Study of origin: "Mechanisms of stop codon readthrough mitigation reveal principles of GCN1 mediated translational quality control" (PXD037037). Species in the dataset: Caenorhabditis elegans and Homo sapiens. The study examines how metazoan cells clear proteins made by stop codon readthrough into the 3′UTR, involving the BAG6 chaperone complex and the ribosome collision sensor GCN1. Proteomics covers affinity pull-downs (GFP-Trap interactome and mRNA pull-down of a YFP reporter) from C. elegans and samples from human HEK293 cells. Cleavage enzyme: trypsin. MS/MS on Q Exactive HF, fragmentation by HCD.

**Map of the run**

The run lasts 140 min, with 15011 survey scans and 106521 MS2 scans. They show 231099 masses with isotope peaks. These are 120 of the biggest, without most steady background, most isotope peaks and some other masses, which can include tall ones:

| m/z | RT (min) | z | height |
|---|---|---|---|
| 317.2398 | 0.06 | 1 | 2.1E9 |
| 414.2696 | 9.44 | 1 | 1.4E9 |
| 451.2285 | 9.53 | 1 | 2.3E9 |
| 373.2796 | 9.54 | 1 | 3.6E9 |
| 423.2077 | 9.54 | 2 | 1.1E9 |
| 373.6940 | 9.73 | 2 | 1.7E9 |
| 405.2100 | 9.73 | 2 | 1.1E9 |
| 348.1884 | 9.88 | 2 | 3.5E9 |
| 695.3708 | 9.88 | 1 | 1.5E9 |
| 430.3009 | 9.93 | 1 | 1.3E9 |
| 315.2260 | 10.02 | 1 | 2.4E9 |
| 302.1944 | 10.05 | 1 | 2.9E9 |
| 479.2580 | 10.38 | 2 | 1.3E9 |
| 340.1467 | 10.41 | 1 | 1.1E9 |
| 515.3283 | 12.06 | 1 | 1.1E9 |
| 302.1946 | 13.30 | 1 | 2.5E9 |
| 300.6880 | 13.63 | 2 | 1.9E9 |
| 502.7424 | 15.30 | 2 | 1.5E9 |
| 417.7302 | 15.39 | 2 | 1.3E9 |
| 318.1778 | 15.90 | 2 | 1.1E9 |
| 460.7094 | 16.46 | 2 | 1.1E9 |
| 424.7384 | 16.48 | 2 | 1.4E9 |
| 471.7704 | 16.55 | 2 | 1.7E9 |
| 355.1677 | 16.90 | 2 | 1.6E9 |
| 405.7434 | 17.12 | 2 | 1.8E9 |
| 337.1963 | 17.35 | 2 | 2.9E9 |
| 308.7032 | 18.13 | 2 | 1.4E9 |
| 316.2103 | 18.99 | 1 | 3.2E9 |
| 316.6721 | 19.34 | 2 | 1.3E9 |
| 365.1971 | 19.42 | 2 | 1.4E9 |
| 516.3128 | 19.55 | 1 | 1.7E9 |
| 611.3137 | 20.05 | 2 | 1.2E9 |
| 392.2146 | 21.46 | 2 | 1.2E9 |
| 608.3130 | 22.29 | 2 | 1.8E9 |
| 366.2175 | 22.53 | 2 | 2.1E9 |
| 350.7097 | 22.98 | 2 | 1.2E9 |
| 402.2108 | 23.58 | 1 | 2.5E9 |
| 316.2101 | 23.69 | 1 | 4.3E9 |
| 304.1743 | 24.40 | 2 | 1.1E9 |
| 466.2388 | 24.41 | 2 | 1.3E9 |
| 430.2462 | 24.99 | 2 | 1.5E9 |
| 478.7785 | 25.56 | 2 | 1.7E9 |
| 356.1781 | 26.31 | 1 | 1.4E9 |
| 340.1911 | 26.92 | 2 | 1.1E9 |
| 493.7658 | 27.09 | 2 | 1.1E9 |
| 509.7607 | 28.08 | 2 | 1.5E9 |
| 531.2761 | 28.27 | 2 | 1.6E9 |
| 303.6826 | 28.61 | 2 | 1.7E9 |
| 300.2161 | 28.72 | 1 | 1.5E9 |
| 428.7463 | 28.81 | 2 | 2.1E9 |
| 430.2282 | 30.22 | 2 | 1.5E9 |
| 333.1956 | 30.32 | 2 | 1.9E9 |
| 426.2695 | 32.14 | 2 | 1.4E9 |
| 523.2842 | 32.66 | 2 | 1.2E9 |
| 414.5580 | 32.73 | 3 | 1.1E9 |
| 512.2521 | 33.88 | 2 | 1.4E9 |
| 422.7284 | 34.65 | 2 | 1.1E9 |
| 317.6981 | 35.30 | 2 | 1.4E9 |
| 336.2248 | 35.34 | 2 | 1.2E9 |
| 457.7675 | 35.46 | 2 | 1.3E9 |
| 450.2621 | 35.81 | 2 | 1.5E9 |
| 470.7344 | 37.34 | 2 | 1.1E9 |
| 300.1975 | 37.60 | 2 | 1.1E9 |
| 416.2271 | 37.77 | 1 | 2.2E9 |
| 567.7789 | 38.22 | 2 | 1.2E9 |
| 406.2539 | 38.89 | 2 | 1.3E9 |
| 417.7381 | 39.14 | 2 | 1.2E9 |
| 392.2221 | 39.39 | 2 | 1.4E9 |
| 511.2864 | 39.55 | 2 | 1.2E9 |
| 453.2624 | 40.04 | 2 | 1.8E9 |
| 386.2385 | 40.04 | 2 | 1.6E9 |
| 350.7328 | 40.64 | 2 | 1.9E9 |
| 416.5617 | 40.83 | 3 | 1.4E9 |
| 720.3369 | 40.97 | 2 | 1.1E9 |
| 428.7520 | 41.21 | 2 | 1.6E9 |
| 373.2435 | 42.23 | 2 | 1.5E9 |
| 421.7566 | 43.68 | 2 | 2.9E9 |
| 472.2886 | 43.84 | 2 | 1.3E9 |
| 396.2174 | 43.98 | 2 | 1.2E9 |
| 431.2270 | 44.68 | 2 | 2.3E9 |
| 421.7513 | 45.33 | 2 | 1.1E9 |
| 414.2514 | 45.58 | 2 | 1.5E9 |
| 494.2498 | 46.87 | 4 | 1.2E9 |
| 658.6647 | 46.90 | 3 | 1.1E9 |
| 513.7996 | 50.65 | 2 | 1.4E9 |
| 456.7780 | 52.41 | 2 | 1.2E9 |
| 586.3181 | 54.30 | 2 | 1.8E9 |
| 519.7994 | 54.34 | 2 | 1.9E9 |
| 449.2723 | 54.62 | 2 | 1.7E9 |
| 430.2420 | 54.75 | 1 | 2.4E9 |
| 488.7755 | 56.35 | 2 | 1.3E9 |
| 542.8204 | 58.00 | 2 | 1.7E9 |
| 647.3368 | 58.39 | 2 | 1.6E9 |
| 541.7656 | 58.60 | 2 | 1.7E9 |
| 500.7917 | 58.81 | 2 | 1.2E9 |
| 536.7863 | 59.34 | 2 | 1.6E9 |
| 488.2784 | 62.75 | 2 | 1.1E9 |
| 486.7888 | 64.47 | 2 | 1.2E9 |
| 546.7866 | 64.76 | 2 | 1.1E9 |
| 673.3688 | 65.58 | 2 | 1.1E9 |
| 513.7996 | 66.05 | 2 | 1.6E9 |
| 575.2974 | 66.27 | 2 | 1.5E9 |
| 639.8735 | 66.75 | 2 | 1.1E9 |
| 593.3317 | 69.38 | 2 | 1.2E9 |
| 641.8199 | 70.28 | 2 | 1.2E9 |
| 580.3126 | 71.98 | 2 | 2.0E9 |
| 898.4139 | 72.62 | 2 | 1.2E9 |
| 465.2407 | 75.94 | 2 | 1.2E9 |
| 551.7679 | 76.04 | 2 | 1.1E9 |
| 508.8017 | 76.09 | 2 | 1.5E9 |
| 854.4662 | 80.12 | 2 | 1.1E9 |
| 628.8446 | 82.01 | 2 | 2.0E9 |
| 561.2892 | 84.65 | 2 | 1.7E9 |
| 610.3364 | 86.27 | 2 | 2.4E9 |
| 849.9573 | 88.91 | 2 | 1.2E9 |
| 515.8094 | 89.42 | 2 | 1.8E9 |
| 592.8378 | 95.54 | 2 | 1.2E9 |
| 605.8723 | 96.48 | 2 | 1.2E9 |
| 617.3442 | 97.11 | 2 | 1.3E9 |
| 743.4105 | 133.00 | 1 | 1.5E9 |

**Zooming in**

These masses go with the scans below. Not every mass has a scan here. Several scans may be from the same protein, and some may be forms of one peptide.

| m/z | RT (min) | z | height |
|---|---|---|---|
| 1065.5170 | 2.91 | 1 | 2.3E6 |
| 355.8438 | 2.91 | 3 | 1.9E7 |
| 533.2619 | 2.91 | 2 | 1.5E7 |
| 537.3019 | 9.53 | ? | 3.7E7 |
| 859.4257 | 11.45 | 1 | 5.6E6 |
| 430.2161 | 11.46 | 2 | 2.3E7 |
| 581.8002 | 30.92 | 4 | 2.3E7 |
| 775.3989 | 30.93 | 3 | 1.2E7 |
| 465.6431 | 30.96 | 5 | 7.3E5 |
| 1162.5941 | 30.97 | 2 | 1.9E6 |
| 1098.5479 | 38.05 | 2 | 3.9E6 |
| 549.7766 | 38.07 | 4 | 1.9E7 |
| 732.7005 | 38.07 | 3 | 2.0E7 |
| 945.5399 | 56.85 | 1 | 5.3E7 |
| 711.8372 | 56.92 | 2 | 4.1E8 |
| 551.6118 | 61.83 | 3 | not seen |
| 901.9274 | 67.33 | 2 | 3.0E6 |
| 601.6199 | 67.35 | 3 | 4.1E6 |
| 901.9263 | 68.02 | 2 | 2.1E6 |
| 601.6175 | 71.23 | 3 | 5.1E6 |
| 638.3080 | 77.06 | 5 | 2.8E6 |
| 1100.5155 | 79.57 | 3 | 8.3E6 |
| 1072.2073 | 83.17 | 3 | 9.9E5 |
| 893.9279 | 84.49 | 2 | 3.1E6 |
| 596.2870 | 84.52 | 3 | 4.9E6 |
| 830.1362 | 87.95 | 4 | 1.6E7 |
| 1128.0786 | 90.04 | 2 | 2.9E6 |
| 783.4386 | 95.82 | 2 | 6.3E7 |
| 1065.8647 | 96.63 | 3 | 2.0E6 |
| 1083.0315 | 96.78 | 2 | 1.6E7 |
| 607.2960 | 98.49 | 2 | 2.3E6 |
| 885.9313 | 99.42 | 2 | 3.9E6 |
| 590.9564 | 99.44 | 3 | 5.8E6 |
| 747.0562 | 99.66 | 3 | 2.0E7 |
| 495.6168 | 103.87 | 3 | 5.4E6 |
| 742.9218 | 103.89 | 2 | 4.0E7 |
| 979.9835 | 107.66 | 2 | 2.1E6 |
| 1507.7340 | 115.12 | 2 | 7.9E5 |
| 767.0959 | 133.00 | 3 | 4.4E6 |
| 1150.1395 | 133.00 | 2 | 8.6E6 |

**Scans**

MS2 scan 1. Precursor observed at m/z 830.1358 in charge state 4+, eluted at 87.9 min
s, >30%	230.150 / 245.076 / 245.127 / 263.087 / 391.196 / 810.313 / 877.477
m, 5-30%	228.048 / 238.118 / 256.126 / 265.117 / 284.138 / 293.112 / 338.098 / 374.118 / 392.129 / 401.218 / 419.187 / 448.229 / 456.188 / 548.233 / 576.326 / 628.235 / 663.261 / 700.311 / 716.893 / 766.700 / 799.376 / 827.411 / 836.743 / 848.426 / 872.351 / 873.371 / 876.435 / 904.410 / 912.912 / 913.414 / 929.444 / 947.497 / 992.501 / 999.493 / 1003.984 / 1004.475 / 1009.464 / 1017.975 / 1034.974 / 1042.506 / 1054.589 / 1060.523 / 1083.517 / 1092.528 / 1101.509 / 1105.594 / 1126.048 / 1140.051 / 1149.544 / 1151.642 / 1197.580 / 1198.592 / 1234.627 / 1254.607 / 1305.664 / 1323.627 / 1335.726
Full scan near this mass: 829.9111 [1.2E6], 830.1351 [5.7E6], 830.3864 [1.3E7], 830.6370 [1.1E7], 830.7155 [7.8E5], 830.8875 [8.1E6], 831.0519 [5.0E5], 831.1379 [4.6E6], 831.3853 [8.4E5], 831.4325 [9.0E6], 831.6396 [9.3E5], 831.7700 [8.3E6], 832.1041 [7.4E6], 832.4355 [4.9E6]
What each peak is:
  230.150 b2
  238.118 int(PTG-H2O)
  245.076 y2-H2O
  256.126 int(PTG)
  263.087 y2
  374.118 y3-H2O
  392.129 y3
  448.229 int(NPHV)
  456.188 int(PWGD)
  548.233 int(PTGYE)
  628.235 int(PWGDGN[Deamidated])
  663.261 int(PTGYED)
  700.311 int(PFPWGD)
  766.700 b20(3+)
  810.313 y7
  836.743 b22(3+)
  929.444 b8
  1083.517 b19-H2O(2+)
  1092.528 b19(2+)
  1101.509 b10
  1149.544 b20(2+)
  1254.607 b22(2+)
First choice: TKPFPWGDGN[Deamidated]HTLFHNPHVNPLPTGYEDE
Conf.: 55%
Lower-ranked matches: TKPFPWGDGNHTLFHN[Deamidated]PHVNPLPTGYEDE, 15%; TKPFPWGDGNHTLFHNPHVN[Deamidated]PLPTGYEDE, 10%
The doubt is over which residue is modified.
Protein: Cytochrome c oxidase subunit 6A1, mitochondrial (COX6A1, P12074, Homo sapiens)

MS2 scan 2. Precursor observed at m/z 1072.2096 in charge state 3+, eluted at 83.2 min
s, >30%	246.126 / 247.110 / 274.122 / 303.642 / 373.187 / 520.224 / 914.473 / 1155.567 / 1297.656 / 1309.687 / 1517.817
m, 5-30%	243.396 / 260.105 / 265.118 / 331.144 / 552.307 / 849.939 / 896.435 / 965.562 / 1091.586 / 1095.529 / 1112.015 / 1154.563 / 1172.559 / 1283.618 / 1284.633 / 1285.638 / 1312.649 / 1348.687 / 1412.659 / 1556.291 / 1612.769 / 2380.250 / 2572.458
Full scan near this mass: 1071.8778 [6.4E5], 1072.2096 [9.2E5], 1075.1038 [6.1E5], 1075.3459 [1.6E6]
What each peak is:
  246.126 a2
  247.110 int(VM[Oxidation])
  274.122 b2
  373.187 b3
  520.224 b4
  552.307 y4
  914.473 y7
  1297.656 y22(2+)
  1309.687 y11
First choice: C[Carbamidomethyl]IVM[Oxidation]VPQWGTHQTVHLPGQLPQHEYLK as its M+2 isotope
Conf.: 90%
Protein: Pre-mRNA-processing-splicing factor 8 (PRPF8, Q6P2Q9, Homo sapiens)

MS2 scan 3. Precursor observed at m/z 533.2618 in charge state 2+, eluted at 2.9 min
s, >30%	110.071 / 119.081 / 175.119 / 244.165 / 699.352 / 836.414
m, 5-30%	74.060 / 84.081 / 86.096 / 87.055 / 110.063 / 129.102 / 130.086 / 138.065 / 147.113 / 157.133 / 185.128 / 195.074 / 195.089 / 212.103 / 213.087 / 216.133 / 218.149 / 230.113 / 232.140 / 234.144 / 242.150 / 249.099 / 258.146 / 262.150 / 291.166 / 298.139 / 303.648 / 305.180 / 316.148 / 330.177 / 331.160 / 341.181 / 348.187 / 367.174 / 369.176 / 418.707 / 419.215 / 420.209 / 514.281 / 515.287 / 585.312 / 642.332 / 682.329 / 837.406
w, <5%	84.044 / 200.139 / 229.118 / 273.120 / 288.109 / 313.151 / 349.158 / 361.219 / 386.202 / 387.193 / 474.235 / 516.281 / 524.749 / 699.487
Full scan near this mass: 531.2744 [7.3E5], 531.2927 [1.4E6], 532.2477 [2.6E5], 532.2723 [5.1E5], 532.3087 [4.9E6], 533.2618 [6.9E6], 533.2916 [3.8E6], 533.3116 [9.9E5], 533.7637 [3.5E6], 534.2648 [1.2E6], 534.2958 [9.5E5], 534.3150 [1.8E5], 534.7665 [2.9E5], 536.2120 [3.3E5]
What each peak is:
  74.060 a1
  84.044 Q-NH3 immonium
  110.071 H immonium
  175.119 y1
  195.089 int(HG)
  212.103 b2-H2O
  213.087 b2-NH3
  230.113 b2
  262.150 y2
  349.158 b3-H2O
  361.219 y3
  367.174 b3
  418.707 y8(2+)
  524.749 precursor-NH3(2+)
  585.312 y5
  642.332 y6
  682.329 y7-NH3
  699.352 y7
  836.414 y8
First choice: TQHGGSHVSR
Conf.: 99%
Protein: Small ribosomal subunit protein mS23 (MRPS23, Q9Y3D9, Homo sapiens)

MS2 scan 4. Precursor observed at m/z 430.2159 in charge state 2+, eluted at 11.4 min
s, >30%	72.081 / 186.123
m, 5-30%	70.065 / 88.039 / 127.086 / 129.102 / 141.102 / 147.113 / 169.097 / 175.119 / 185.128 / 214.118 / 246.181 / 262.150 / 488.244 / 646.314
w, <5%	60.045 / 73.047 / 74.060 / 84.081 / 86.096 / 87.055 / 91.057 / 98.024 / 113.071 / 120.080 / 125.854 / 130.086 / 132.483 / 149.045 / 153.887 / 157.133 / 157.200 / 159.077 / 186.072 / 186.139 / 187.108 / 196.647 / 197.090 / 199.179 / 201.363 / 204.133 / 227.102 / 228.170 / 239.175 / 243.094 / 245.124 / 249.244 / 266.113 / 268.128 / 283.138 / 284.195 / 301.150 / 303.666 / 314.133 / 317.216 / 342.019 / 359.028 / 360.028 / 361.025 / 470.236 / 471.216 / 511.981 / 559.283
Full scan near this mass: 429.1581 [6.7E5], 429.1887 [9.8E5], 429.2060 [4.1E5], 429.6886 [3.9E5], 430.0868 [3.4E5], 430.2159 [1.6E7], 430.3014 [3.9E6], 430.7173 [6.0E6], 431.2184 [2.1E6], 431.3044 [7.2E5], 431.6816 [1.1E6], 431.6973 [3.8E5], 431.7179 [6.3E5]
What each peak is:
  60.045 S immonium
  70.065 P immonium
  72.081 V immonium
  87.055 a1
  141.102 int(AP-CO)
  159.077 int(SA)
  169.097 int(AP)
  175.119 y1
  186.123 a2
  187.108 int(VS)
  197.090 b2-NH3
  214.118 b2
  227.102 int(PE)
  245.124 y2-NH3
  262.150 y2
  283.138 b3-H2O
  301.150 b3
  314.133 int(PES)
  470.236 y4-H2O
  471.216 y4-NH3
  488.244 y4
  559.283 y5
  646.314 y6
First choice: NVSAPESR
Conf.: 98%
Protein: Large ribosomal subunit protein mL44 (MRPL44, Q9H9J2, Homo sapiens)

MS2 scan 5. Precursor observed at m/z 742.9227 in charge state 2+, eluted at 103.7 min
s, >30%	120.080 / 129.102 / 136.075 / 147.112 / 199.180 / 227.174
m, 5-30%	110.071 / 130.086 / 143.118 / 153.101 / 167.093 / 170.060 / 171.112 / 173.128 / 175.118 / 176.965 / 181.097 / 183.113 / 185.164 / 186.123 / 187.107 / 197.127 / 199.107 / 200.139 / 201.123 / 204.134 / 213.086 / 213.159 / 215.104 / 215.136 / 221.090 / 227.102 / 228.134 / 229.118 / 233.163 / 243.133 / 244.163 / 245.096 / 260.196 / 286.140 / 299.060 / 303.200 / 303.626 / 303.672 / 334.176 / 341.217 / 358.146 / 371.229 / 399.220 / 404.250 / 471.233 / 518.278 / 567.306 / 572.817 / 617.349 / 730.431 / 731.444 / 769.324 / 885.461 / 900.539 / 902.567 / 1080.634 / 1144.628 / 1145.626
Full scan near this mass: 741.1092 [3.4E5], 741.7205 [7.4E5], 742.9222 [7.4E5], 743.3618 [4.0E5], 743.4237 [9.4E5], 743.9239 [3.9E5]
What each peak is:
  129.102 y1-H2O
  130.086 y1-NH3
  147.112 y1
  199.180 a2
  227.174 b2
  260.196 y2
  341.217 b3
  371.229 y3-H2O
  518.278 y4
  572.817 y10(2+)
  617.349 y5
  730.431 y6
  900.539 y8
  1080.634 y10-CH4SO
  1144.628 y10
  1145.626 y10 13C
First choice: IINPM[Oxidation]GLLVEELK
Conf.: 99%
Protein: Large ribosomal subunit protein mL44 (MRPL44, Q9H9J2, Homo sapiens)

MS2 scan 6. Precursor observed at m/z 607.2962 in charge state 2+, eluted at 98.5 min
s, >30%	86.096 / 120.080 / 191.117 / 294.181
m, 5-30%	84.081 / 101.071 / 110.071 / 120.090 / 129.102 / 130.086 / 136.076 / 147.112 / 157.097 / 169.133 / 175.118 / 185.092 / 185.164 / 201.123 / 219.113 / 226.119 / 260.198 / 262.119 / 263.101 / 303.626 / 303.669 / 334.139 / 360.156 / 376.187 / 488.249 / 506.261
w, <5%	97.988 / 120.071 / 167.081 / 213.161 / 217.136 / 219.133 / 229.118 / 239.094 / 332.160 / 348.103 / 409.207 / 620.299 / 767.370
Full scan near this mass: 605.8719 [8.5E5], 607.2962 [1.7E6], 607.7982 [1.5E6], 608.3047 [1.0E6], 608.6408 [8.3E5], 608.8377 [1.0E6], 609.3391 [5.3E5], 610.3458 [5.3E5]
What each peak is:
  84.081 K-NH3 immonium
  86.096 L/I immonium
  120.080 F immonium
  129.102 y1-H2O
  130.086 y1-NH3
  147.112 y1
  191.117 a2
  201.123 int(DL-CO)
  219.113 b2
  229.118 int(DL)
  262.119 int(FN)
  263.101 int(FD)
  294.181 y2
  334.139 b3
  360.156 int(PN[Deamidated]F)
  376.187 int(FDL)
  409.207 y3
  488.249 y4-H2O
  506.261 y4
  620.299 y5
  767.370 y6
First choice: AFDLFNPN[Deamidated]FK
Conf.: 99%
Protein: Small ribosomal subunit protein mS23 (MRPS23, Q9Y3D9, Homo sapiens)

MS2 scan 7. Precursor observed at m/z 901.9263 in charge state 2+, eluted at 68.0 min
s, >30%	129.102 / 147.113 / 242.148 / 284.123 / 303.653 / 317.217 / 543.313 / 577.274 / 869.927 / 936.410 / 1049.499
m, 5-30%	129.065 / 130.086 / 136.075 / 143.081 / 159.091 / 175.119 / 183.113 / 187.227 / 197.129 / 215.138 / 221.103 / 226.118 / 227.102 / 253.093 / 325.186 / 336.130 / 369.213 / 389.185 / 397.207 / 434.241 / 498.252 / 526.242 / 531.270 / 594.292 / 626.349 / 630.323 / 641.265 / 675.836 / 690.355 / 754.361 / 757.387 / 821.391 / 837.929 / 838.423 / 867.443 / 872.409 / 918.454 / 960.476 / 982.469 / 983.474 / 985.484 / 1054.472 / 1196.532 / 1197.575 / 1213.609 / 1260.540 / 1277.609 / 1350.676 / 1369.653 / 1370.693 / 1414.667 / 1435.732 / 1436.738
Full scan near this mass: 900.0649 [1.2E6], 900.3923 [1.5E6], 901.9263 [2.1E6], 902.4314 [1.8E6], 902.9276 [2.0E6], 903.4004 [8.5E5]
What each peak is:
  129.102 y1-H2O
  130.086 y1-NH3
  143.081 b2
  147.113 y1
  242.148 b3
  284.123 int(PEG)
  317.217 y3
  325.186 b4-CH4SO
  389.185 b4
  397.207 int(PEGI)
  498.252 a5
  526.242 b5
  543.313 y5
  577.274 b6-CH4SO
  626.349 y6-CH4SO
  641.265 b6
  690.355 y6
  754.361 b7
  757.387 y7-CH4SO
  821.391 y7
  867.443 b8
  869.927 precursor-CH4SO(2+)
  936.410 y8
  982.469 b9
  983.474 b9 13C
  1049.499 y9
  1213.609 y11-CH4SO
  1260.540 b11
  1277.609 y11
  1350.676 y12-CH4SO
  1414.667 y12
First choice: AAVM[Oxidation]HDILDMM[Oxidation]PEGIK
Conf.: 80%
Lower-ranked matches: AAVM[Oxidation]HDILDM[Oxidation]MPEGIK, 20%
The doubt is over which residue is modified.
Protein: Pre-mRNA-processing-splicing factor 8 (PRPF8, Q6P2Q9, Homo sapiens)

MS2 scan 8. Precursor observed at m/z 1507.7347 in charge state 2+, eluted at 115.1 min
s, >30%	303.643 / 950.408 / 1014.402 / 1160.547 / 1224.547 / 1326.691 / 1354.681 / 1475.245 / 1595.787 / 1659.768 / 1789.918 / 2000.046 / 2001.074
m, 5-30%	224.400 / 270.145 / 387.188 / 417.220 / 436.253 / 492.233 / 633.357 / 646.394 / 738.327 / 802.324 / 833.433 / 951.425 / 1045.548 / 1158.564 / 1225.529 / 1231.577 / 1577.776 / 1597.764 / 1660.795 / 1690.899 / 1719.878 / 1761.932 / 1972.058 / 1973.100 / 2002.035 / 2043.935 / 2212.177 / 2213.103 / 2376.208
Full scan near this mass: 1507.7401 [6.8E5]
What each peak is: none made
First choice: no reliable match

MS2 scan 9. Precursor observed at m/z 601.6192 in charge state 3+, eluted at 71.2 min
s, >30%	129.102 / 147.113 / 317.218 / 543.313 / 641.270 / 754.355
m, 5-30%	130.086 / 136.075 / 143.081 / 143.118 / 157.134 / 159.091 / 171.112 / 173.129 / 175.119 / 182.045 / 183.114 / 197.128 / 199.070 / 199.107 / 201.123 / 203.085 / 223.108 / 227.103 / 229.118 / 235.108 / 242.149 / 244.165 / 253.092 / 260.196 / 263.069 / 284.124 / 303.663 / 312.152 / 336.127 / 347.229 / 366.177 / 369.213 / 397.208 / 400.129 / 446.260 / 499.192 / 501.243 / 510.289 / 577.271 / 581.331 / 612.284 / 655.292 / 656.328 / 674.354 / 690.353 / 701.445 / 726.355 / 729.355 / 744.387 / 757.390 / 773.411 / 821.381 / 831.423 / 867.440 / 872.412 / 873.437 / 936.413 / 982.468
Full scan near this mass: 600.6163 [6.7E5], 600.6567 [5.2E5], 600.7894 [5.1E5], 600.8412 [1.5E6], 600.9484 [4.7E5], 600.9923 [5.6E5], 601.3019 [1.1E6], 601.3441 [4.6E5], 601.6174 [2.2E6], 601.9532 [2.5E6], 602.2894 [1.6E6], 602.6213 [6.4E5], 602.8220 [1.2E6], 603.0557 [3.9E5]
What each peak is:
  129.102 y1-H2O
  130.086 y1-NH3
  143.081 b2
  147.113 y1
  242.149 b3
  260.196 y2
  284.124 int(PEG)
  317.218 y3
  366.177 int(HDI)
  397.208 int(PEGI)
  400.129 int(M[Oxidation]HD)
  446.260 y4
  499.192 int(VM[Oxidation]HD)
  543.313 y5
  577.271 b6-CH4SO
  641.270 b6
  674.354 y6
  690.353 b7-CH4SO
  726.355 a7
  754.355 b7
  757.390 y7-CH4SO
  821.381 y7
  867.440 b8
  872.412 y8-CH4SO
  936.413 y8
  982.468 b9
First choice: AAVM[Oxidation]HDILDM[Oxidation]MPEGIK
Conf.: 70%
Lower-ranked matches: AAVM[Oxidation]HDILDMM[Oxidation]PEGIK, 30%
The doubt is over which residue is modified.
Protein: Pre-mRNA-processing-splicing factor 8 (PRPF8, Q6P2Q9, Homo sapiens)

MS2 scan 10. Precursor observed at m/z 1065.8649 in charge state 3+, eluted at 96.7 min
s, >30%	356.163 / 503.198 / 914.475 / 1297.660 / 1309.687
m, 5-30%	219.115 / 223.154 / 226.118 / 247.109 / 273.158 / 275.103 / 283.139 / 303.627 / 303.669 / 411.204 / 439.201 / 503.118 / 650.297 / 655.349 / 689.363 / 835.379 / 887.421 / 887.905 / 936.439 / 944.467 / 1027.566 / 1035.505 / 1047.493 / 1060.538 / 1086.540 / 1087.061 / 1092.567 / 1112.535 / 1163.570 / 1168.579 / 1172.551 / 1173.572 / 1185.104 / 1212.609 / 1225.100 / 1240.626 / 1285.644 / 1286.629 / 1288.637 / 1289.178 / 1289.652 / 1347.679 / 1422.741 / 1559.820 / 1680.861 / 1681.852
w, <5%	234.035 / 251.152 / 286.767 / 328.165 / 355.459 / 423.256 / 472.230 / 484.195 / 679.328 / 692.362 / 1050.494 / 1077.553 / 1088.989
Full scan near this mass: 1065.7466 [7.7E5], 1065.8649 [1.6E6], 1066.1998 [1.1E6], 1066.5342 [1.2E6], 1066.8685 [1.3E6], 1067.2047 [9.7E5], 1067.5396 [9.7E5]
What each peak is:
  219.115 int(VM[Oxidation]-CO)
  223.154 int(HL-CO)
  226.118 int(PQ)
  247.109 int(VM[Oxidation])
  251.152 int(HL)
  283.139 int(PGQ)
  328.165 a3
  356.163 b3
  423.256 y3
  439.201 b4-CH4SO
  503.198 b4
  655.349 y11(2+)
  689.363 y5
  887.421 b15(2+)
  914.475 y7
  1027.566 y8
  1185.104 y20(2+)
  1240.626 y21-NH3(2+)
  1288.637 y22-H2O(2+)
  1289.178 y22-NH3(2+)
  1297.660 y22(2+)
  1309.687 y11
  1559.820 y13
First choice: C[Pyro-carbamidomethyl]IVM[Oxidation]VPQWGTHQTVHLPGQLPQHEYLK
Conf.: 40%
Protein: Pre-mRNA-processing-splicing factor 8 (PRPF8, Q6P2Q9, Homo sapiens), if the peptide is right

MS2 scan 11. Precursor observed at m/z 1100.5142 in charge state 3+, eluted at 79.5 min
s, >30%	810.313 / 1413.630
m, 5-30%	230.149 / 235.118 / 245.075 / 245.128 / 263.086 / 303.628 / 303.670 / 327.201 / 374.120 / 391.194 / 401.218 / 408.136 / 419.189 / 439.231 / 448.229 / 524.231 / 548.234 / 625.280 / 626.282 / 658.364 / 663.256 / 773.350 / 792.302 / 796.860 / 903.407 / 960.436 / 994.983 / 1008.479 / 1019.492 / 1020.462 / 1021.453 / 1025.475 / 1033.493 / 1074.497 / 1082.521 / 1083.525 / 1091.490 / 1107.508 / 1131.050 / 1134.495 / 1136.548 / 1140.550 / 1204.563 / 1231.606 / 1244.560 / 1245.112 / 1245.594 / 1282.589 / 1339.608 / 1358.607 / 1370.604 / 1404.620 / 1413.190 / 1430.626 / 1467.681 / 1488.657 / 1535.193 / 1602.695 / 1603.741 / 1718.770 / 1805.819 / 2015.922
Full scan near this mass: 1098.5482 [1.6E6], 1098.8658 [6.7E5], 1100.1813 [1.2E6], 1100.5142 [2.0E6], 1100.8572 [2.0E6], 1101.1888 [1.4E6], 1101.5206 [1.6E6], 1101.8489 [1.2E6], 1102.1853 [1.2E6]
What each peak is:
  230.149 b2
  235.118 int(PH)
  245.075 y2-H2O
  245.128 int(PF)
  263.086 y2
  327.201 b3
  374.120 y3-H2O
  408.136 int(YED)
  419.189 int(PTGY)
  448.229 int(NPHV)
  548.234 int(PTGYE)
  658.364 int(PHVNPL)
  663.256 int(PTGYED)
  792.302 y7-H2O
  810.313 y7
  1020.462 y9
  1025.475 b18-NH3(2+)
  1074.497 b19-H2O(2+)
  1083.525 b19(2+)
  1134.495 y10
  1140.550 b20(2+)
  1245.594 b22(2+)
  1370.604 y12
  1404.620 y25-H2O(2+)
  1413.630 y25(2+)
  1467.681 y13
  1718.770 y15
First choice: TKPFPWGDGN[Ammonia-loss]HTLFHNPHVNPLPTGYEDE
Conf.: 30%
Lower-ranked matches: TKPFPWGDGNHTLFHN[Ammonia-loss]PHVNPLPTGYEDE, 5%
The doubt is over which residue is modified.
Protein: Cytochrome c oxidase subunit 6A1, mitochondrial (COX6A1, P12074, Homo sapiens), if the peptide is right

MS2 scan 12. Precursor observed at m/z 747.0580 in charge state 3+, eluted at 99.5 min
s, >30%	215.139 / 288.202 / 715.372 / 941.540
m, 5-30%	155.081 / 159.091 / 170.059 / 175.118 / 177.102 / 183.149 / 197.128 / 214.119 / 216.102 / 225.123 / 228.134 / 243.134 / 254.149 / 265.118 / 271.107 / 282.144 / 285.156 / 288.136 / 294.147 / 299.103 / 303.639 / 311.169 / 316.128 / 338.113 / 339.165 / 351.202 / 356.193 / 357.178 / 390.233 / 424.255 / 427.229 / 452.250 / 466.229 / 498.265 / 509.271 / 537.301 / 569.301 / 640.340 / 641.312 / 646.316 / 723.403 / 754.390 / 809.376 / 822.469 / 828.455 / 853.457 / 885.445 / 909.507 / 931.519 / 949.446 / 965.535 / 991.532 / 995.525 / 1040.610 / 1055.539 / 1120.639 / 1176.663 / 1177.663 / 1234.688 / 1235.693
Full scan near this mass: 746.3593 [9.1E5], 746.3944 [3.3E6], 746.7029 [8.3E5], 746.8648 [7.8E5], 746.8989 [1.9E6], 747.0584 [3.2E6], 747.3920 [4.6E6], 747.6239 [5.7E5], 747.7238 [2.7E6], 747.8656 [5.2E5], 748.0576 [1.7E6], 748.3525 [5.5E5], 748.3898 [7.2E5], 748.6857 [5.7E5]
What each peak is:
  175.118 y1
  215.139 a2
  225.123 b2-H2O
  228.134 int(IGG)
  243.134 b2
  282.144 b3-H2O
  285.156 int(GGLG)
  288.202 y2
  339.165 b4-H2O
  357.178 b4
  452.250 b5-H2O
  509.271 b6-H2O
  715.372 y6
  828.455 y7
  853.457 y16-CH4SO(2+)
  885.445 y16(2+)
  941.540 y8
  1040.610 y9
  1177.663 y10
  1234.688 y11
  1235.693 y11 13C
First choice: EIGGLGMLSM[Oxidation]GHVLIPQSDLR
Conf.: 45%
Lower-ranked matches: EIGGLGM[Oxidation]LSMGHVLIPQSDLR, 25%; ELGGLGM[Oxidation]LSMGHVLIPQSDLR, 25%
Protein: Pre-mRNA-processing-splicing factor 8 (PRPF8, Q6P2Q9, Homo sapiens) (or a close relative)

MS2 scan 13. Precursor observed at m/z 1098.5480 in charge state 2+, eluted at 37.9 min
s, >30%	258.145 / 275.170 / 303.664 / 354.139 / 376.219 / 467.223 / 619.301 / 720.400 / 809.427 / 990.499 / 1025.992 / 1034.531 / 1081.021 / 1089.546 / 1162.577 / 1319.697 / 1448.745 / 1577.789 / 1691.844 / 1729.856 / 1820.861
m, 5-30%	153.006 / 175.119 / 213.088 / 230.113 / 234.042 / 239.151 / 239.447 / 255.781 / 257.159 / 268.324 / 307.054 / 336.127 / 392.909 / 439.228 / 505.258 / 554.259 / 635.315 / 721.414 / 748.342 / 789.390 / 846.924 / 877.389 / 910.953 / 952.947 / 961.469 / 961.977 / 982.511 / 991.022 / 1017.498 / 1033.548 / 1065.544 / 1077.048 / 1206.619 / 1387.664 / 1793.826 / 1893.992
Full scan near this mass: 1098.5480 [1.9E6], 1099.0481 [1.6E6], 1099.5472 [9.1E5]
What each peak is:
  230.113 int(QT)
  257.159 y2-H2O
  258.145 y2-NH3
  275.170 y2
  336.127 b3-H2O
  354.139 b3
  376.219 y3
  439.228 a4
  467.223 b4
  505.258 y4
  554.259 b5
  619.301 y5
  635.315 b6-H2O
  748.342 y6
  789.390 b14(2+)
  809.427 b7
  877.389 y7
  910.953 b16(2+)
  952.947 b17-NH3(2+)
  961.469 b17(2+)
  961.977 b17(2+) 13C
  990.499 y17(2+)
  1017.498 b9-NH3
  1034.531 b9
  1089.546 precursor-H2O(2+)
  1162.577 y10
  1206.619 b11
  1319.697 b12
  1387.664 y12
  1448.745 b13
  1577.789 b14
  1691.844 b15
  1729.856 y15
  1820.861 b16
First choice: SEHLSVRPQTALEENETQK
Conf.: 99%
Protein: Small ribosomal subunit protein mS23 (MRPS23, Q9Y3D9, Homo sapiens)

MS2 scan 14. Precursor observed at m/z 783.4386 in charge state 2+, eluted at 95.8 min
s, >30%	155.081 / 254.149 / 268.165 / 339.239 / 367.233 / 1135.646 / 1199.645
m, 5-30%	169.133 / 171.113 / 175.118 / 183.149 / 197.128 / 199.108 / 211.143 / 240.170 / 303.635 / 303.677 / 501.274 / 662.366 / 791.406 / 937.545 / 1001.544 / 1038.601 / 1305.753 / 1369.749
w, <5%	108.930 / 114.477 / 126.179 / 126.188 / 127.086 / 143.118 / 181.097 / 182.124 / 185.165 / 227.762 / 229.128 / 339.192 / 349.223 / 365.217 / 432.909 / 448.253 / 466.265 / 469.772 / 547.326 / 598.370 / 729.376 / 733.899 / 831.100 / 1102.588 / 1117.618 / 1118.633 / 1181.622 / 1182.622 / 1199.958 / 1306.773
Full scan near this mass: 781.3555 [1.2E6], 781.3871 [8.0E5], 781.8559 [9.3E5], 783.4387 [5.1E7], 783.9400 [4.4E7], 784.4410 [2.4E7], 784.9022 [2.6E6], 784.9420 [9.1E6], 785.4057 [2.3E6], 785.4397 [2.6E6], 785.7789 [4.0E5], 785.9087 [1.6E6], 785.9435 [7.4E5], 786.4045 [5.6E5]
What each peak is:
  169.133 a2
  175.118 y1
  197.128 b2
  254.149 b3
  268.165 int(PGL)
  339.239 a4
  349.223 b4-H2O
  365.217 int(PGLP)
  367.233 b4
  466.265 int(PGLPT)
  501.274 y8(2+)
  547.326 b6-H2O
  662.366 y5
  733.899 y13(2+)
  791.406 y6
  937.545 y8-CH4SO
  1001.544 y8
  1102.588 y9
  1135.646 y10-CH4SO
  1181.622 y10-H2O
  1182.622 y10-NH3
  1199.645 y10
  1305.753 y12-CH4SO
  1369.749 y12
First choice: VPGLPTPIENM[Oxidation]ILR
Conf.: 99%
Protein: Pre-mRNA-processing-splicing factor 8 (PRPF8, Q6P2Q9, Homo sapiens)

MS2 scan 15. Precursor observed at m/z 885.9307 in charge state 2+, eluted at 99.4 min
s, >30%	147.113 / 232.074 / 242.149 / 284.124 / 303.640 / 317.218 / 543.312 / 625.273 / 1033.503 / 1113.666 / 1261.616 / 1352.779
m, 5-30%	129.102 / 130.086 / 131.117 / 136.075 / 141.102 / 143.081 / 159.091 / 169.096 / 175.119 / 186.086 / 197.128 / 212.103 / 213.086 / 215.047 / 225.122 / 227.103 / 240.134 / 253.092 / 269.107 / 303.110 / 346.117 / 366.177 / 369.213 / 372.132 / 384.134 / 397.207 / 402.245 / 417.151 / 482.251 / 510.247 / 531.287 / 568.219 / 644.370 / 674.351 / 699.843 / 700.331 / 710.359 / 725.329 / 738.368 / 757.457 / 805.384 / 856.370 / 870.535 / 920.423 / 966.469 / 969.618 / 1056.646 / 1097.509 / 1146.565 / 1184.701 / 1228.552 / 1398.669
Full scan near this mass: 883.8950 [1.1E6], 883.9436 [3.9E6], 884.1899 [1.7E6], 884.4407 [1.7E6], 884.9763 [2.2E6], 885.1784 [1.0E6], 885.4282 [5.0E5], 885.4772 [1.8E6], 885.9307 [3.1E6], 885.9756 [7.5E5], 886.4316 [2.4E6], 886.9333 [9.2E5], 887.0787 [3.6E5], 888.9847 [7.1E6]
What each peak is:
  129.102 y1-H2O
  130.086 y1-NH3
  143.081 b2
  147.113 y1
  227.103 int(PE)
  242.149 b3
  253.092 int(HD)
  269.107 int(MH)
  284.124 int(PEG)
  317.218 y3
  366.177 int(HDI)
  384.134 int(MHD)
  397.207 int(PEGI)
  482.251 a5
  510.247 b5
  543.312 y5
  625.273 b6
  674.351 y6
  699.843 y12(2+)
  710.359 a7
  738.368 b7
  805.384 y7
  920.423 y8
  966.469 b9
  1033.503 y9
  1097.509 b10
  1228.552 b11
  1261.616 y11
  1398.669 y12
First choice: AAVMHDILDMMPEGIK
Conf.: 99%
Protein: Pre-mRNA-processing-splicing factor 8 (PRPF8, Q6P2Q9, Homo sapiens)

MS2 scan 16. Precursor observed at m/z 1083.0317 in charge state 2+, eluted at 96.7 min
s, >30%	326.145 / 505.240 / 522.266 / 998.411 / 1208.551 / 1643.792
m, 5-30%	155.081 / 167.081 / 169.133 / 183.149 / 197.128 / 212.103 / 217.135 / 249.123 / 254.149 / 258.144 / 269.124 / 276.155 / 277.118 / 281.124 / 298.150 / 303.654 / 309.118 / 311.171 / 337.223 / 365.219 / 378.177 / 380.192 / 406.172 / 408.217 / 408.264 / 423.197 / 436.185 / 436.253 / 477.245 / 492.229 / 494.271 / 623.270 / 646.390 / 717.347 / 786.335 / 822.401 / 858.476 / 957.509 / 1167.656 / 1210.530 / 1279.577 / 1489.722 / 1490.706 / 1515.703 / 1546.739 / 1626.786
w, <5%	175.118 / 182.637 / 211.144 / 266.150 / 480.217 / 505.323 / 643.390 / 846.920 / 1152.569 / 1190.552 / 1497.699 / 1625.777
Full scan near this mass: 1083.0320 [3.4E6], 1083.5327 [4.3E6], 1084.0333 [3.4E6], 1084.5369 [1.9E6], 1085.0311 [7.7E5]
What each peak is:
  155.081 b2
  169.133 int(PV-CO)
  183.149 int(PL-CO)
  197.128 int(PV)
  211.144 int(PL)
  212.103 b3
  254.149 int(VPG)
  258.144 y2-H2O
  269.124 int(PGN)
  276.155 y2
  298.150 a4
  309.118 b4-NH3
  311.171 int(NPV)
  326.145 b4
  365.219 int(PGPL)
  406.172 b5-NH3
  423.197 b5
  436.253 int(PGPLA)
  492.229 y4
  494.271 a6
  505.240 b6-NH3
  522.266 b6
  623.270 y5
  786.335 y6
  822.401 y15(2+)
  957.509 b11
  998.411 y8
  1167.656 b13
  1208.551 y10
  1279.577 y11
  1489.722 y13
  1546.739 y14
  1625.777 y15-H2O
  1626.786 y15-H2O 13C
  1643.792 y15
First choice: GPGNPVPGPLAPLPDYMSEEK
Conf.: 99%
Protein: Pre-mRNA-processing-splicing factor 8 (PRPF8, Q6P2Q9, Homo sapiens)

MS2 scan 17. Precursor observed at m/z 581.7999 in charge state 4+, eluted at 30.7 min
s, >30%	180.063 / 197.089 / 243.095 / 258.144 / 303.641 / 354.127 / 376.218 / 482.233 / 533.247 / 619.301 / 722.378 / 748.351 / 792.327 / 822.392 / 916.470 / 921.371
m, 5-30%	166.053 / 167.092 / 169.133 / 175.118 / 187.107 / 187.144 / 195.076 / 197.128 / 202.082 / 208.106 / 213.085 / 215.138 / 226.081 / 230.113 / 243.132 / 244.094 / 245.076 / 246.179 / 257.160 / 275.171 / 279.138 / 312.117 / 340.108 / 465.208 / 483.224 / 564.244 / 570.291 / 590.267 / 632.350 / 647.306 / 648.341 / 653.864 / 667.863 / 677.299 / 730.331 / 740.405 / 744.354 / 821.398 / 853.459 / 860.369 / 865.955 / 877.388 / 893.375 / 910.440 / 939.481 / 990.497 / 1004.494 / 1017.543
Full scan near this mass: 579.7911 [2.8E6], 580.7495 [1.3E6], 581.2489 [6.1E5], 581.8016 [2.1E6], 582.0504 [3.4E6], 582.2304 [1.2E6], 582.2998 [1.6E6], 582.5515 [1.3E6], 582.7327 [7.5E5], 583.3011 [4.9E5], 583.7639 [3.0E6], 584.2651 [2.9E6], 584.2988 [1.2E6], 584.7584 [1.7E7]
Relative to scan 13, the neutral mass is about 128.09 Da heavier. Recurring here: scan 13's y2, y3, y5, y6, y7 and y17(2+). Moved by the same mass: that scan's b3 to 482.233 (b4 here).
What each peak is:
  257.160 y2-H2O
  258.144 y2-NH3
  275.171 y2
  376.218 y3
  465.208 b4-NH3
  482.233 b4
  619.301 y5
  632.350 b11(2+)
  667.863 b12(2+)
  730.331 y6-H2O
  748.351 y6
  853.459 b15(2+)
  860.369 y7-NH3
  877.388 y7
  990.497 y17(2+)
  1017.543 b9-NH3
First choice: KSEHLSVRPQTALEENETQK
Conf.: 90%
Protein: Small ribosomal subunit protein mS23 (MRPS23, Q9Y3D9, Homo sapiens)

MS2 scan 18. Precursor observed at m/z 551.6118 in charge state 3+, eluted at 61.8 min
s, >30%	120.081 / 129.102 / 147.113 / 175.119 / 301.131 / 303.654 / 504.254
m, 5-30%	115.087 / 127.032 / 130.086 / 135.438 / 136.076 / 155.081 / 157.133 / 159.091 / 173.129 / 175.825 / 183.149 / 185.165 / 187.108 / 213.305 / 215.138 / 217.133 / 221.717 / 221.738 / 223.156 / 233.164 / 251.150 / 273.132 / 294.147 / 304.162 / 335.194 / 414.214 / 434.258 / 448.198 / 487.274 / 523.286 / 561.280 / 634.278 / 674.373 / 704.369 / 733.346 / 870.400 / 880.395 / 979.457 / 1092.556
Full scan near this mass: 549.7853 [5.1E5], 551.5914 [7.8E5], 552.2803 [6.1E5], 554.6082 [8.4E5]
What each peak is:
  120.081 F immonium
  129.102 y1-H2O
  130.086 y1-NH3
  136.076 Y immonium
  147.113 y1
  233.164 a2
  335.194 y3
  414.214 int(YHI)
  434.258 y4
  448.198 int(FYH)
  561.280 b4
  674.373 b5
  880.395 y8
  979.457 y9
  1092.556 y10
First choice: LFYHIVDSDEVSTK
Conf.: 85%
Protein: Structural maintenance of chromosomes protein 3 (SMC3, Q9UQE7, Homo sapiens)

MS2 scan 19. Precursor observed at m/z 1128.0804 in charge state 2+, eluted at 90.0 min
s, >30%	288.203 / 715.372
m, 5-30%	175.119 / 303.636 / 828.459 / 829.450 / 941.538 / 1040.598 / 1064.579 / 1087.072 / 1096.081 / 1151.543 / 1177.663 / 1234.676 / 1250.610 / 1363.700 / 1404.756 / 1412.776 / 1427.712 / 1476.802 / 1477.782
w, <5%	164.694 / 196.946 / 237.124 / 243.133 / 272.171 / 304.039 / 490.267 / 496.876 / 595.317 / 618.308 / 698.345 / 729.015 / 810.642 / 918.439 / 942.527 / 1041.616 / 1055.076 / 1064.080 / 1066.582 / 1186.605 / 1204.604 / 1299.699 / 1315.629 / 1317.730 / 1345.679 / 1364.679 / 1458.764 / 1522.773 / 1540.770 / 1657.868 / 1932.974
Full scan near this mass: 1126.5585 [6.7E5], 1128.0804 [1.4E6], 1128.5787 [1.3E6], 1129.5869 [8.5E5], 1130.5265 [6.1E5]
What each peak is:
  175.119 y1
  243.133 b2
  288.203 y2
  490.267 y4
  698.345 y6-NH3
  715.372 y6
  828.459 y7
  918.439 b18-NH3(2+)
  941.538 y8
  1040.598 y9
  1096.081 precursor-CH4SO(2+)
  1151.543 b12-CH4SO
  1177.663 y10
  1234.676 y11
  1250.610 b13-CH4SO
  1317.730 y12-CH4SO
  1363.700 y12-H2O
  1364.679 y12-NH3
  1404.756 y13-CH4SO
  1427.712 b14
  1522.773 b15-H2O
  1540.770 b15
First choice: EIGGLGM[Oxidation]LSM[Oxidation]GHVLIPQSDLR
Conf.: 50%
Lower-ranked matches: ELGGLGM[Oxidation]LSM[Oxidation]GHVLIPQSDLR, 50%
Mass alone cannot separate the I and L versions.
Protein: Pre-mRNA-processing-splicing factor 8 (PRPF8, Q6P2Q9, Homo sapiens) (or a close relative)

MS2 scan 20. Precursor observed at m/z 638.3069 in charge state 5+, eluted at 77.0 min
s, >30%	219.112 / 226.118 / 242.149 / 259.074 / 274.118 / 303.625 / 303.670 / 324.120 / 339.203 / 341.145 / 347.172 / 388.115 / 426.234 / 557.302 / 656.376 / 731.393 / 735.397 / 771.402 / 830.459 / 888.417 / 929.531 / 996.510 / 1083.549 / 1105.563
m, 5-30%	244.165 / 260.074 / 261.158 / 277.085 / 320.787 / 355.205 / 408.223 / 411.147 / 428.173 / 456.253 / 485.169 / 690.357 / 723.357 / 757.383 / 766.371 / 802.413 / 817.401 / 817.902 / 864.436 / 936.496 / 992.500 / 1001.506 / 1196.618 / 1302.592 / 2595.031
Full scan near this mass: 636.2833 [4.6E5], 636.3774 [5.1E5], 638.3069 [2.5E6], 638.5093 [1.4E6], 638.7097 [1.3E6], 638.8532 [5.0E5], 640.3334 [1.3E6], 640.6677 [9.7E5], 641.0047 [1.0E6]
What each peak is:
  259.074 b2-H2O
  277.085 b2
  339.203 int(PQL)
  341.145 int(PNE)
  355.205 y3
  388.115 b3-H2O
  426.234 int(SPQL)
  456.253 y4
  485.169 b4-H2O
  557.302 y5
  656.376 y6
  771.402 y7
  996.510 y9
  1083.549 y10
  1196.618 y11
First choice: EM[Oxidation]EPLGWIHTQPNESPQLSPQDVTTHAK as its M+1 isotope
Conf.: 70%
Lower-ranked matches: EM[Oxidation]EPLGWIHTQPN[Deamidated]ESPQLSPQDVTTHAK, 10%
Deamidation and a 13C precursor both add about 1 Da.
Protein: Pre-mRNA-processing-splicing factor 8 (PRPF8, Q6P2Q9, Homo sapiens)

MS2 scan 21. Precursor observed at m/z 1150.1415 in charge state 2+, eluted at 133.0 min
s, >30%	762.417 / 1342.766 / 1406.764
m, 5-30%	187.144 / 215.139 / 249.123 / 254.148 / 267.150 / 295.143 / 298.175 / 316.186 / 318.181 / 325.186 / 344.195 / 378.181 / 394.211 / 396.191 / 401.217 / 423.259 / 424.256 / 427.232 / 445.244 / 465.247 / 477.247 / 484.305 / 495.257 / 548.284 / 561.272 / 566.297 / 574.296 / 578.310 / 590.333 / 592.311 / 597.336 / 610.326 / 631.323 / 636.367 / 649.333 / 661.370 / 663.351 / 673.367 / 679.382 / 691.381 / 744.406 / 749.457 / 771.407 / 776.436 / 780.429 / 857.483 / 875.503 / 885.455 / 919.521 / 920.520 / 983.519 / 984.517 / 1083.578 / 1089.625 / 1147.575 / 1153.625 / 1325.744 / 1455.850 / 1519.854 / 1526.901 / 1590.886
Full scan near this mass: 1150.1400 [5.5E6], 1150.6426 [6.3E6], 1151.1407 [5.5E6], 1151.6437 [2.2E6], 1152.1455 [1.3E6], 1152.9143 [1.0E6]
What each peak is:
  187.144 a2
  215.139 b2
  254.148 int(PGV)
  298.175 b3-H2O
  316.186 b3
  318.181 int(FVA)
  325.186 int(PGVA)
  378.181 int(TFF-H2O)
  394.211 int(FFV)
  396.191 int(TFF)
  423.259 y3
  424.256 int(PGVAV)
  445.244 b4-H2O
  465.247 int(FFVA)
  495.257 int(TFFV)
  592.311 b5-H2O
  610.326 b5
  636.367 y5
  691.381 b6-H2O
  749.457 y6
  762.417 b7-H2O
  780.429 b7
  875.503 b8-H2O
  919.521 y8-CH4SO
  983.519 y8
  1089.625 y10-CH4SO
  1153.625 y10
  1342.766 y13-CH4SO
  1406.764 y13
  1455.850 y14-CH4SO
  1519.854 y14
  1590.886 y15
First choice: TLTFFVALPGVAVSM[Oxidation]LNVYLK
Conf.: 99%
Protein: Cytochrome c oxidase subunit 6A1, mitochondrial (COX6A1, P12074, Homo sapiens)

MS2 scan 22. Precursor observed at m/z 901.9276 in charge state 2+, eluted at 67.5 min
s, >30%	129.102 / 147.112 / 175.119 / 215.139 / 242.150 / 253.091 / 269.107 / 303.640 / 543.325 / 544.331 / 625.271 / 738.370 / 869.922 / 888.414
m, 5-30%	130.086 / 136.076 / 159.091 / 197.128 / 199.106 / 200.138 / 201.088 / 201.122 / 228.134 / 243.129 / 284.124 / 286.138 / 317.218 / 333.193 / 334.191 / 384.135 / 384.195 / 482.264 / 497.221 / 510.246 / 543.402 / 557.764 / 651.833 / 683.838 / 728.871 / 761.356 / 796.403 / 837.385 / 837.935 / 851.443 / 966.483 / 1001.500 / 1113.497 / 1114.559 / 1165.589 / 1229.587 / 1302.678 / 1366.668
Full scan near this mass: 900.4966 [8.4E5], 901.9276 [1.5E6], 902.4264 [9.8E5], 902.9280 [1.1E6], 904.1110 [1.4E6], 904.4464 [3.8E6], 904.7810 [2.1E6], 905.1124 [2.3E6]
Relative to scan 15, this peptide measures about 31.99 Da heavier. Recurring here: that scan's b3, b5, b6, b7, b9, y1 and y3. Moved by the same mass: scan 15's y7 to 837.385.
What each peak is:
  129.102 y1-H2O
  130.086 y1-NH3
  147.112 y1
  242.150 b3
  284.124 int(PEG)
  317.218 y3
  384.135 int(MHD)
  497.221 int(MHDI)
  510.246 b5
  625.271 b6
  738.370 b7
  837.385 y7
  851.443 b8
  869.922 precursor-CH4SO(2+)
  888.414 y8-CH4SO
  966.483 b9
  1001.500 y9-CH4SO
  1113.497 b10
  1366.668 y12-CH4SO
First choice: AAVMHDILDM[Oxidation]M[Oxidation]PEGIK
Conf.: 99%
Protein: Pre-mRNA-processing-splicing factor 8 (PRPF8, Q6P2Q9, Homo sapiens)

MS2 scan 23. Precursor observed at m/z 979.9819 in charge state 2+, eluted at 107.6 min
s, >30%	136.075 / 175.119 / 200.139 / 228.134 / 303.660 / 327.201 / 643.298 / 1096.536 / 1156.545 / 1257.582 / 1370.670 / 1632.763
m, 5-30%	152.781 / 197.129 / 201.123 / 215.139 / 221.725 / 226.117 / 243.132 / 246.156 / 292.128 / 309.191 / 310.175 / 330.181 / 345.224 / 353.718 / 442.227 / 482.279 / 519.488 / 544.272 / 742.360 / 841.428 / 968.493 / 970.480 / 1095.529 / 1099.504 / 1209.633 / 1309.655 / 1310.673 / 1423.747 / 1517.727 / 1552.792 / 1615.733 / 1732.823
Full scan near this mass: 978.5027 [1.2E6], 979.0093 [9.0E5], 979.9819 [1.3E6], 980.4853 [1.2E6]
What each peak is: none made
First choice: not identified

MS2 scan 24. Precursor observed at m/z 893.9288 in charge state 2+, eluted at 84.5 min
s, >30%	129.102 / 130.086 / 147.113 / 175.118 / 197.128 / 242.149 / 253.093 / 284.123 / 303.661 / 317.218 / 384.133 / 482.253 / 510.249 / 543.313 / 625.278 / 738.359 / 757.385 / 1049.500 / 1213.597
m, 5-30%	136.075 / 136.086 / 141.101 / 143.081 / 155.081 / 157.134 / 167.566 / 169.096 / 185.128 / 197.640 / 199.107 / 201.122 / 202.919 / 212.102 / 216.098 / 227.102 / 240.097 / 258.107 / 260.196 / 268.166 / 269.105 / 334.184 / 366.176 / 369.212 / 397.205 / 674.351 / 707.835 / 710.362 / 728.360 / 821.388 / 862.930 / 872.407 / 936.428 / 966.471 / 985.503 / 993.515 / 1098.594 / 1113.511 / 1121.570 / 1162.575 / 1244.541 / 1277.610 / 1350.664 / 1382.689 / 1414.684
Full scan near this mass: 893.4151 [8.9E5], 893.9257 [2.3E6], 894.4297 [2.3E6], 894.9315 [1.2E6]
Against scan 22, this peptide measures about 16.00 Da lighter. Shared peaks include scan 22's b3, b5, b6, b7, b9, b10, y1 and y3. Moved by the same mass: that scan's y7 to 821.388.
What each peak is:
  129.102 y1-H2O
  130.086 y1-NH3
  143.081 b2
  147.113 y1
  199.107 int(PE-CO)
  227.102 int(PE)
  242.149 b3
  253.093 int(HD)
  260.196 y2
  269.105 int(MH)
  284.123 int(PEG)
  317.218 y3
  366.176 int(HDI)
  384.133 int(MHD)
  397.205 int(PEGI)
  482.253 a5
  510.249 b5
  543.313 y5
  625.278 b6
  674.351 y6
  707.835 y12(2+)
  710.362 a7
  738.359 b7
  821.388 y7
  966.471 b9
  985.503 y9-CH4SO
  1049.500 y9
  1113.511 b10
  1162.575 y10
  1244.541 b11
  1277.610 y11
  1350.664 y12-CH4SO
First choice: AAVMHDILDM[Oxidation]MPEGIK
Conf.: 98%
Protein: Pre-mRNA-processing-splicing factor 8 (PRPF8, Q6P2Q9, Homo sapiens)

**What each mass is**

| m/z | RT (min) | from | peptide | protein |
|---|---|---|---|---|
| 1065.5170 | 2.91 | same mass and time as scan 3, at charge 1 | TQHGGSHVSR | MRPS23 |
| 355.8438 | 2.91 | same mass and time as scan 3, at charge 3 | TQHGGSHVSR | MRPS23 |
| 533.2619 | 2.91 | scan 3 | TQHGGSHVSR | MRPS23 |
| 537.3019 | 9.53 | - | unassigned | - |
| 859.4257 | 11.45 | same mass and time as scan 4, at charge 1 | NVSAPESR | MRPL44 |
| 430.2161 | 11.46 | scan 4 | NVSAPESR | MRPL44 |
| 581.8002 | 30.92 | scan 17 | KSEHLSVRPQTALEENETQK | MRPS23 |
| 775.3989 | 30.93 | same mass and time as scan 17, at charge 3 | KSEHLSVRPQTALEENETQK | MRPS23 |
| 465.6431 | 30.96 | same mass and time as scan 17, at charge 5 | KSEHLSVRPQTALEENETQK | MRPS23 |
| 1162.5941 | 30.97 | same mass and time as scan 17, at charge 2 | KSEHLSVRPQTALEENETQK | MRPS23 |
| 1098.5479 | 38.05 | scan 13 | SEHLSVRPQTALEENETQK | MRPS23 |
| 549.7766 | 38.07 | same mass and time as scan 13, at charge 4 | SEHLSVRPQTALEENETQK | MRPS23 |
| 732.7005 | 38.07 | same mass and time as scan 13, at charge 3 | SEHLSVRPQTALEENETQK | MRPS23 |
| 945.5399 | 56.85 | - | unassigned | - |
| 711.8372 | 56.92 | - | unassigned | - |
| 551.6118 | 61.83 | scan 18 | LFYHIVDSDEVSTK | SMC3 |
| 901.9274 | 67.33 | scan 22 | AAVMHDILDM[Oxidation]M[Oxidation]PEGIK | PRPF8 |
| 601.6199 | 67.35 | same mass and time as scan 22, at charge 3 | AAVMHDILDM[Oxidation]M[Oxidation]PEGIK | PRPF8 |
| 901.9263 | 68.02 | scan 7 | AAVM[Oxidation]HDILDMM[Oxidation]PEGIK (site uncertain) | PRPF8 |
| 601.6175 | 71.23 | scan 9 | AAVM[Oxidation]HDILDM[Oxidation]MPEGIK (site uncertain) | PRPF8 |
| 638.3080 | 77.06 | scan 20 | EM[Oxidation]EPLGWIHTQPNESPQLSPQDVTTHAK as its M+1 isotope (uncertain) | PRPF8 |
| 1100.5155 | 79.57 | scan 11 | TKPFPWGDGN[Ammonia-loss]HTLFHNPHVNPLPTGYEDE (only a guess) | COX6A1, if the peptide is right |
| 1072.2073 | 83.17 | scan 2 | C[Carbamidomethyl]IVM[Oxidation]VPQWGTHQTVHLPGQLPQHEYLK as its M+2 isotope | PRPF8 |
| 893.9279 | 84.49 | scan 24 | AAVMHDILDM[Oxidation]MPEGIK | PRPF8 |
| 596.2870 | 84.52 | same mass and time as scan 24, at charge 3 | AAVMHDILDM[Oxidation]MPEGIK | PRPF8 |
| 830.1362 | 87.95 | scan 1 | TKPFPWGDGN[Deamidated]HTLFHNPHVNPLPTGYEDE (site uncertain) | COX6A1 |
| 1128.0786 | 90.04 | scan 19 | EIGGLGM[Oxidation]LSM[Oxidation]GHVLIPQSDLR (I or L uncertain) | PRPF8 (or a close relative) |
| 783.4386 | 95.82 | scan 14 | VPGLPTPIENM[Oxidation]ILR | PRPF8 |
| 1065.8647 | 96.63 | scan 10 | C[Pyro-carbamidomethyl]IVM[Oxidation]VPQWGTHQTVHLPGQLPQHEYLK (only a guess) | PRPF8, if the peptide is right |
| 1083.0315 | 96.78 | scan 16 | GPGNPVPGPLAPLPDYMSEEK | PRPF8 |
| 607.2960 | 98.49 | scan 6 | AFDLFNPN[Deamidated]FK | MRPS23 |
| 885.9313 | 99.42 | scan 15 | AAVMHDILDMMPEGIK | PRPF8 |
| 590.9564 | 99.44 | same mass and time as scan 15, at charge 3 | AAVMHDILDMMPEGIK | PRPF8 |
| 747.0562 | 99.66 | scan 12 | EIGGLGMLSM[Oxidation]GHVLIPQSDLR (site uncertain) | PRPF8 (or a close relative) |
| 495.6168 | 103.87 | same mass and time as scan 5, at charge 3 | IINPM[Oxidation]GLLVEELK | MRPL44 |
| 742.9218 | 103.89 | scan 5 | IINPM[Oxidation]GLLVEELK | MRPL44 |
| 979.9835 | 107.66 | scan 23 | unassigned | - |
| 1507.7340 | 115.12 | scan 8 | unassigned | - |
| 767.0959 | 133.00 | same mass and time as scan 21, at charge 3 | TLTFFVALPGVAVSM[Oxidation]LNVYLK | COX6A1 |
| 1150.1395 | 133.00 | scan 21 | TLTFFVALPGVAVSM[Oxidation]LNVYLK | COX6A1 |

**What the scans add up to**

- Scans 1 and 21: 2 peptides of Cytochrome c oxidase subunit 6A1, mitochondrial (COX6A1, P12074, Homo sapiens). These scans cover residues 40-60 and 81-109 of its 109 residues. Scan 11 may belong here too.
- Scans 2, 7, 9, 12, 14, 15, 16, 19, 20, 22 and 24: 6 peptides of Pre-mRNA-processing-splicing factor 8 (PRPF8, Q6P2Q9, Homo sapiens). These scans cover residues 9-29, 687-702, 728-741, 1321-1341 and 2144-2198 of its 2335 residues. 1 of the peptides could also come from a close relative. Scan 10 may belong here too.
- Scans 3, 6, 13 and 17: 4 peptides of Small ribosomal subunit protein mS23 (MRPS23, Q9Y3D9, Homo sapiens). These scans cover residues 84-93 and 140-169 of its 190 residues.
- Scans 4 and 5: 2 peptides of Large ribosomal subunit protein mL44 (MRPL44, Q9H9J2, Homo sapiens). These scans cover residues 234-246 and 249-256 of its 332 residues.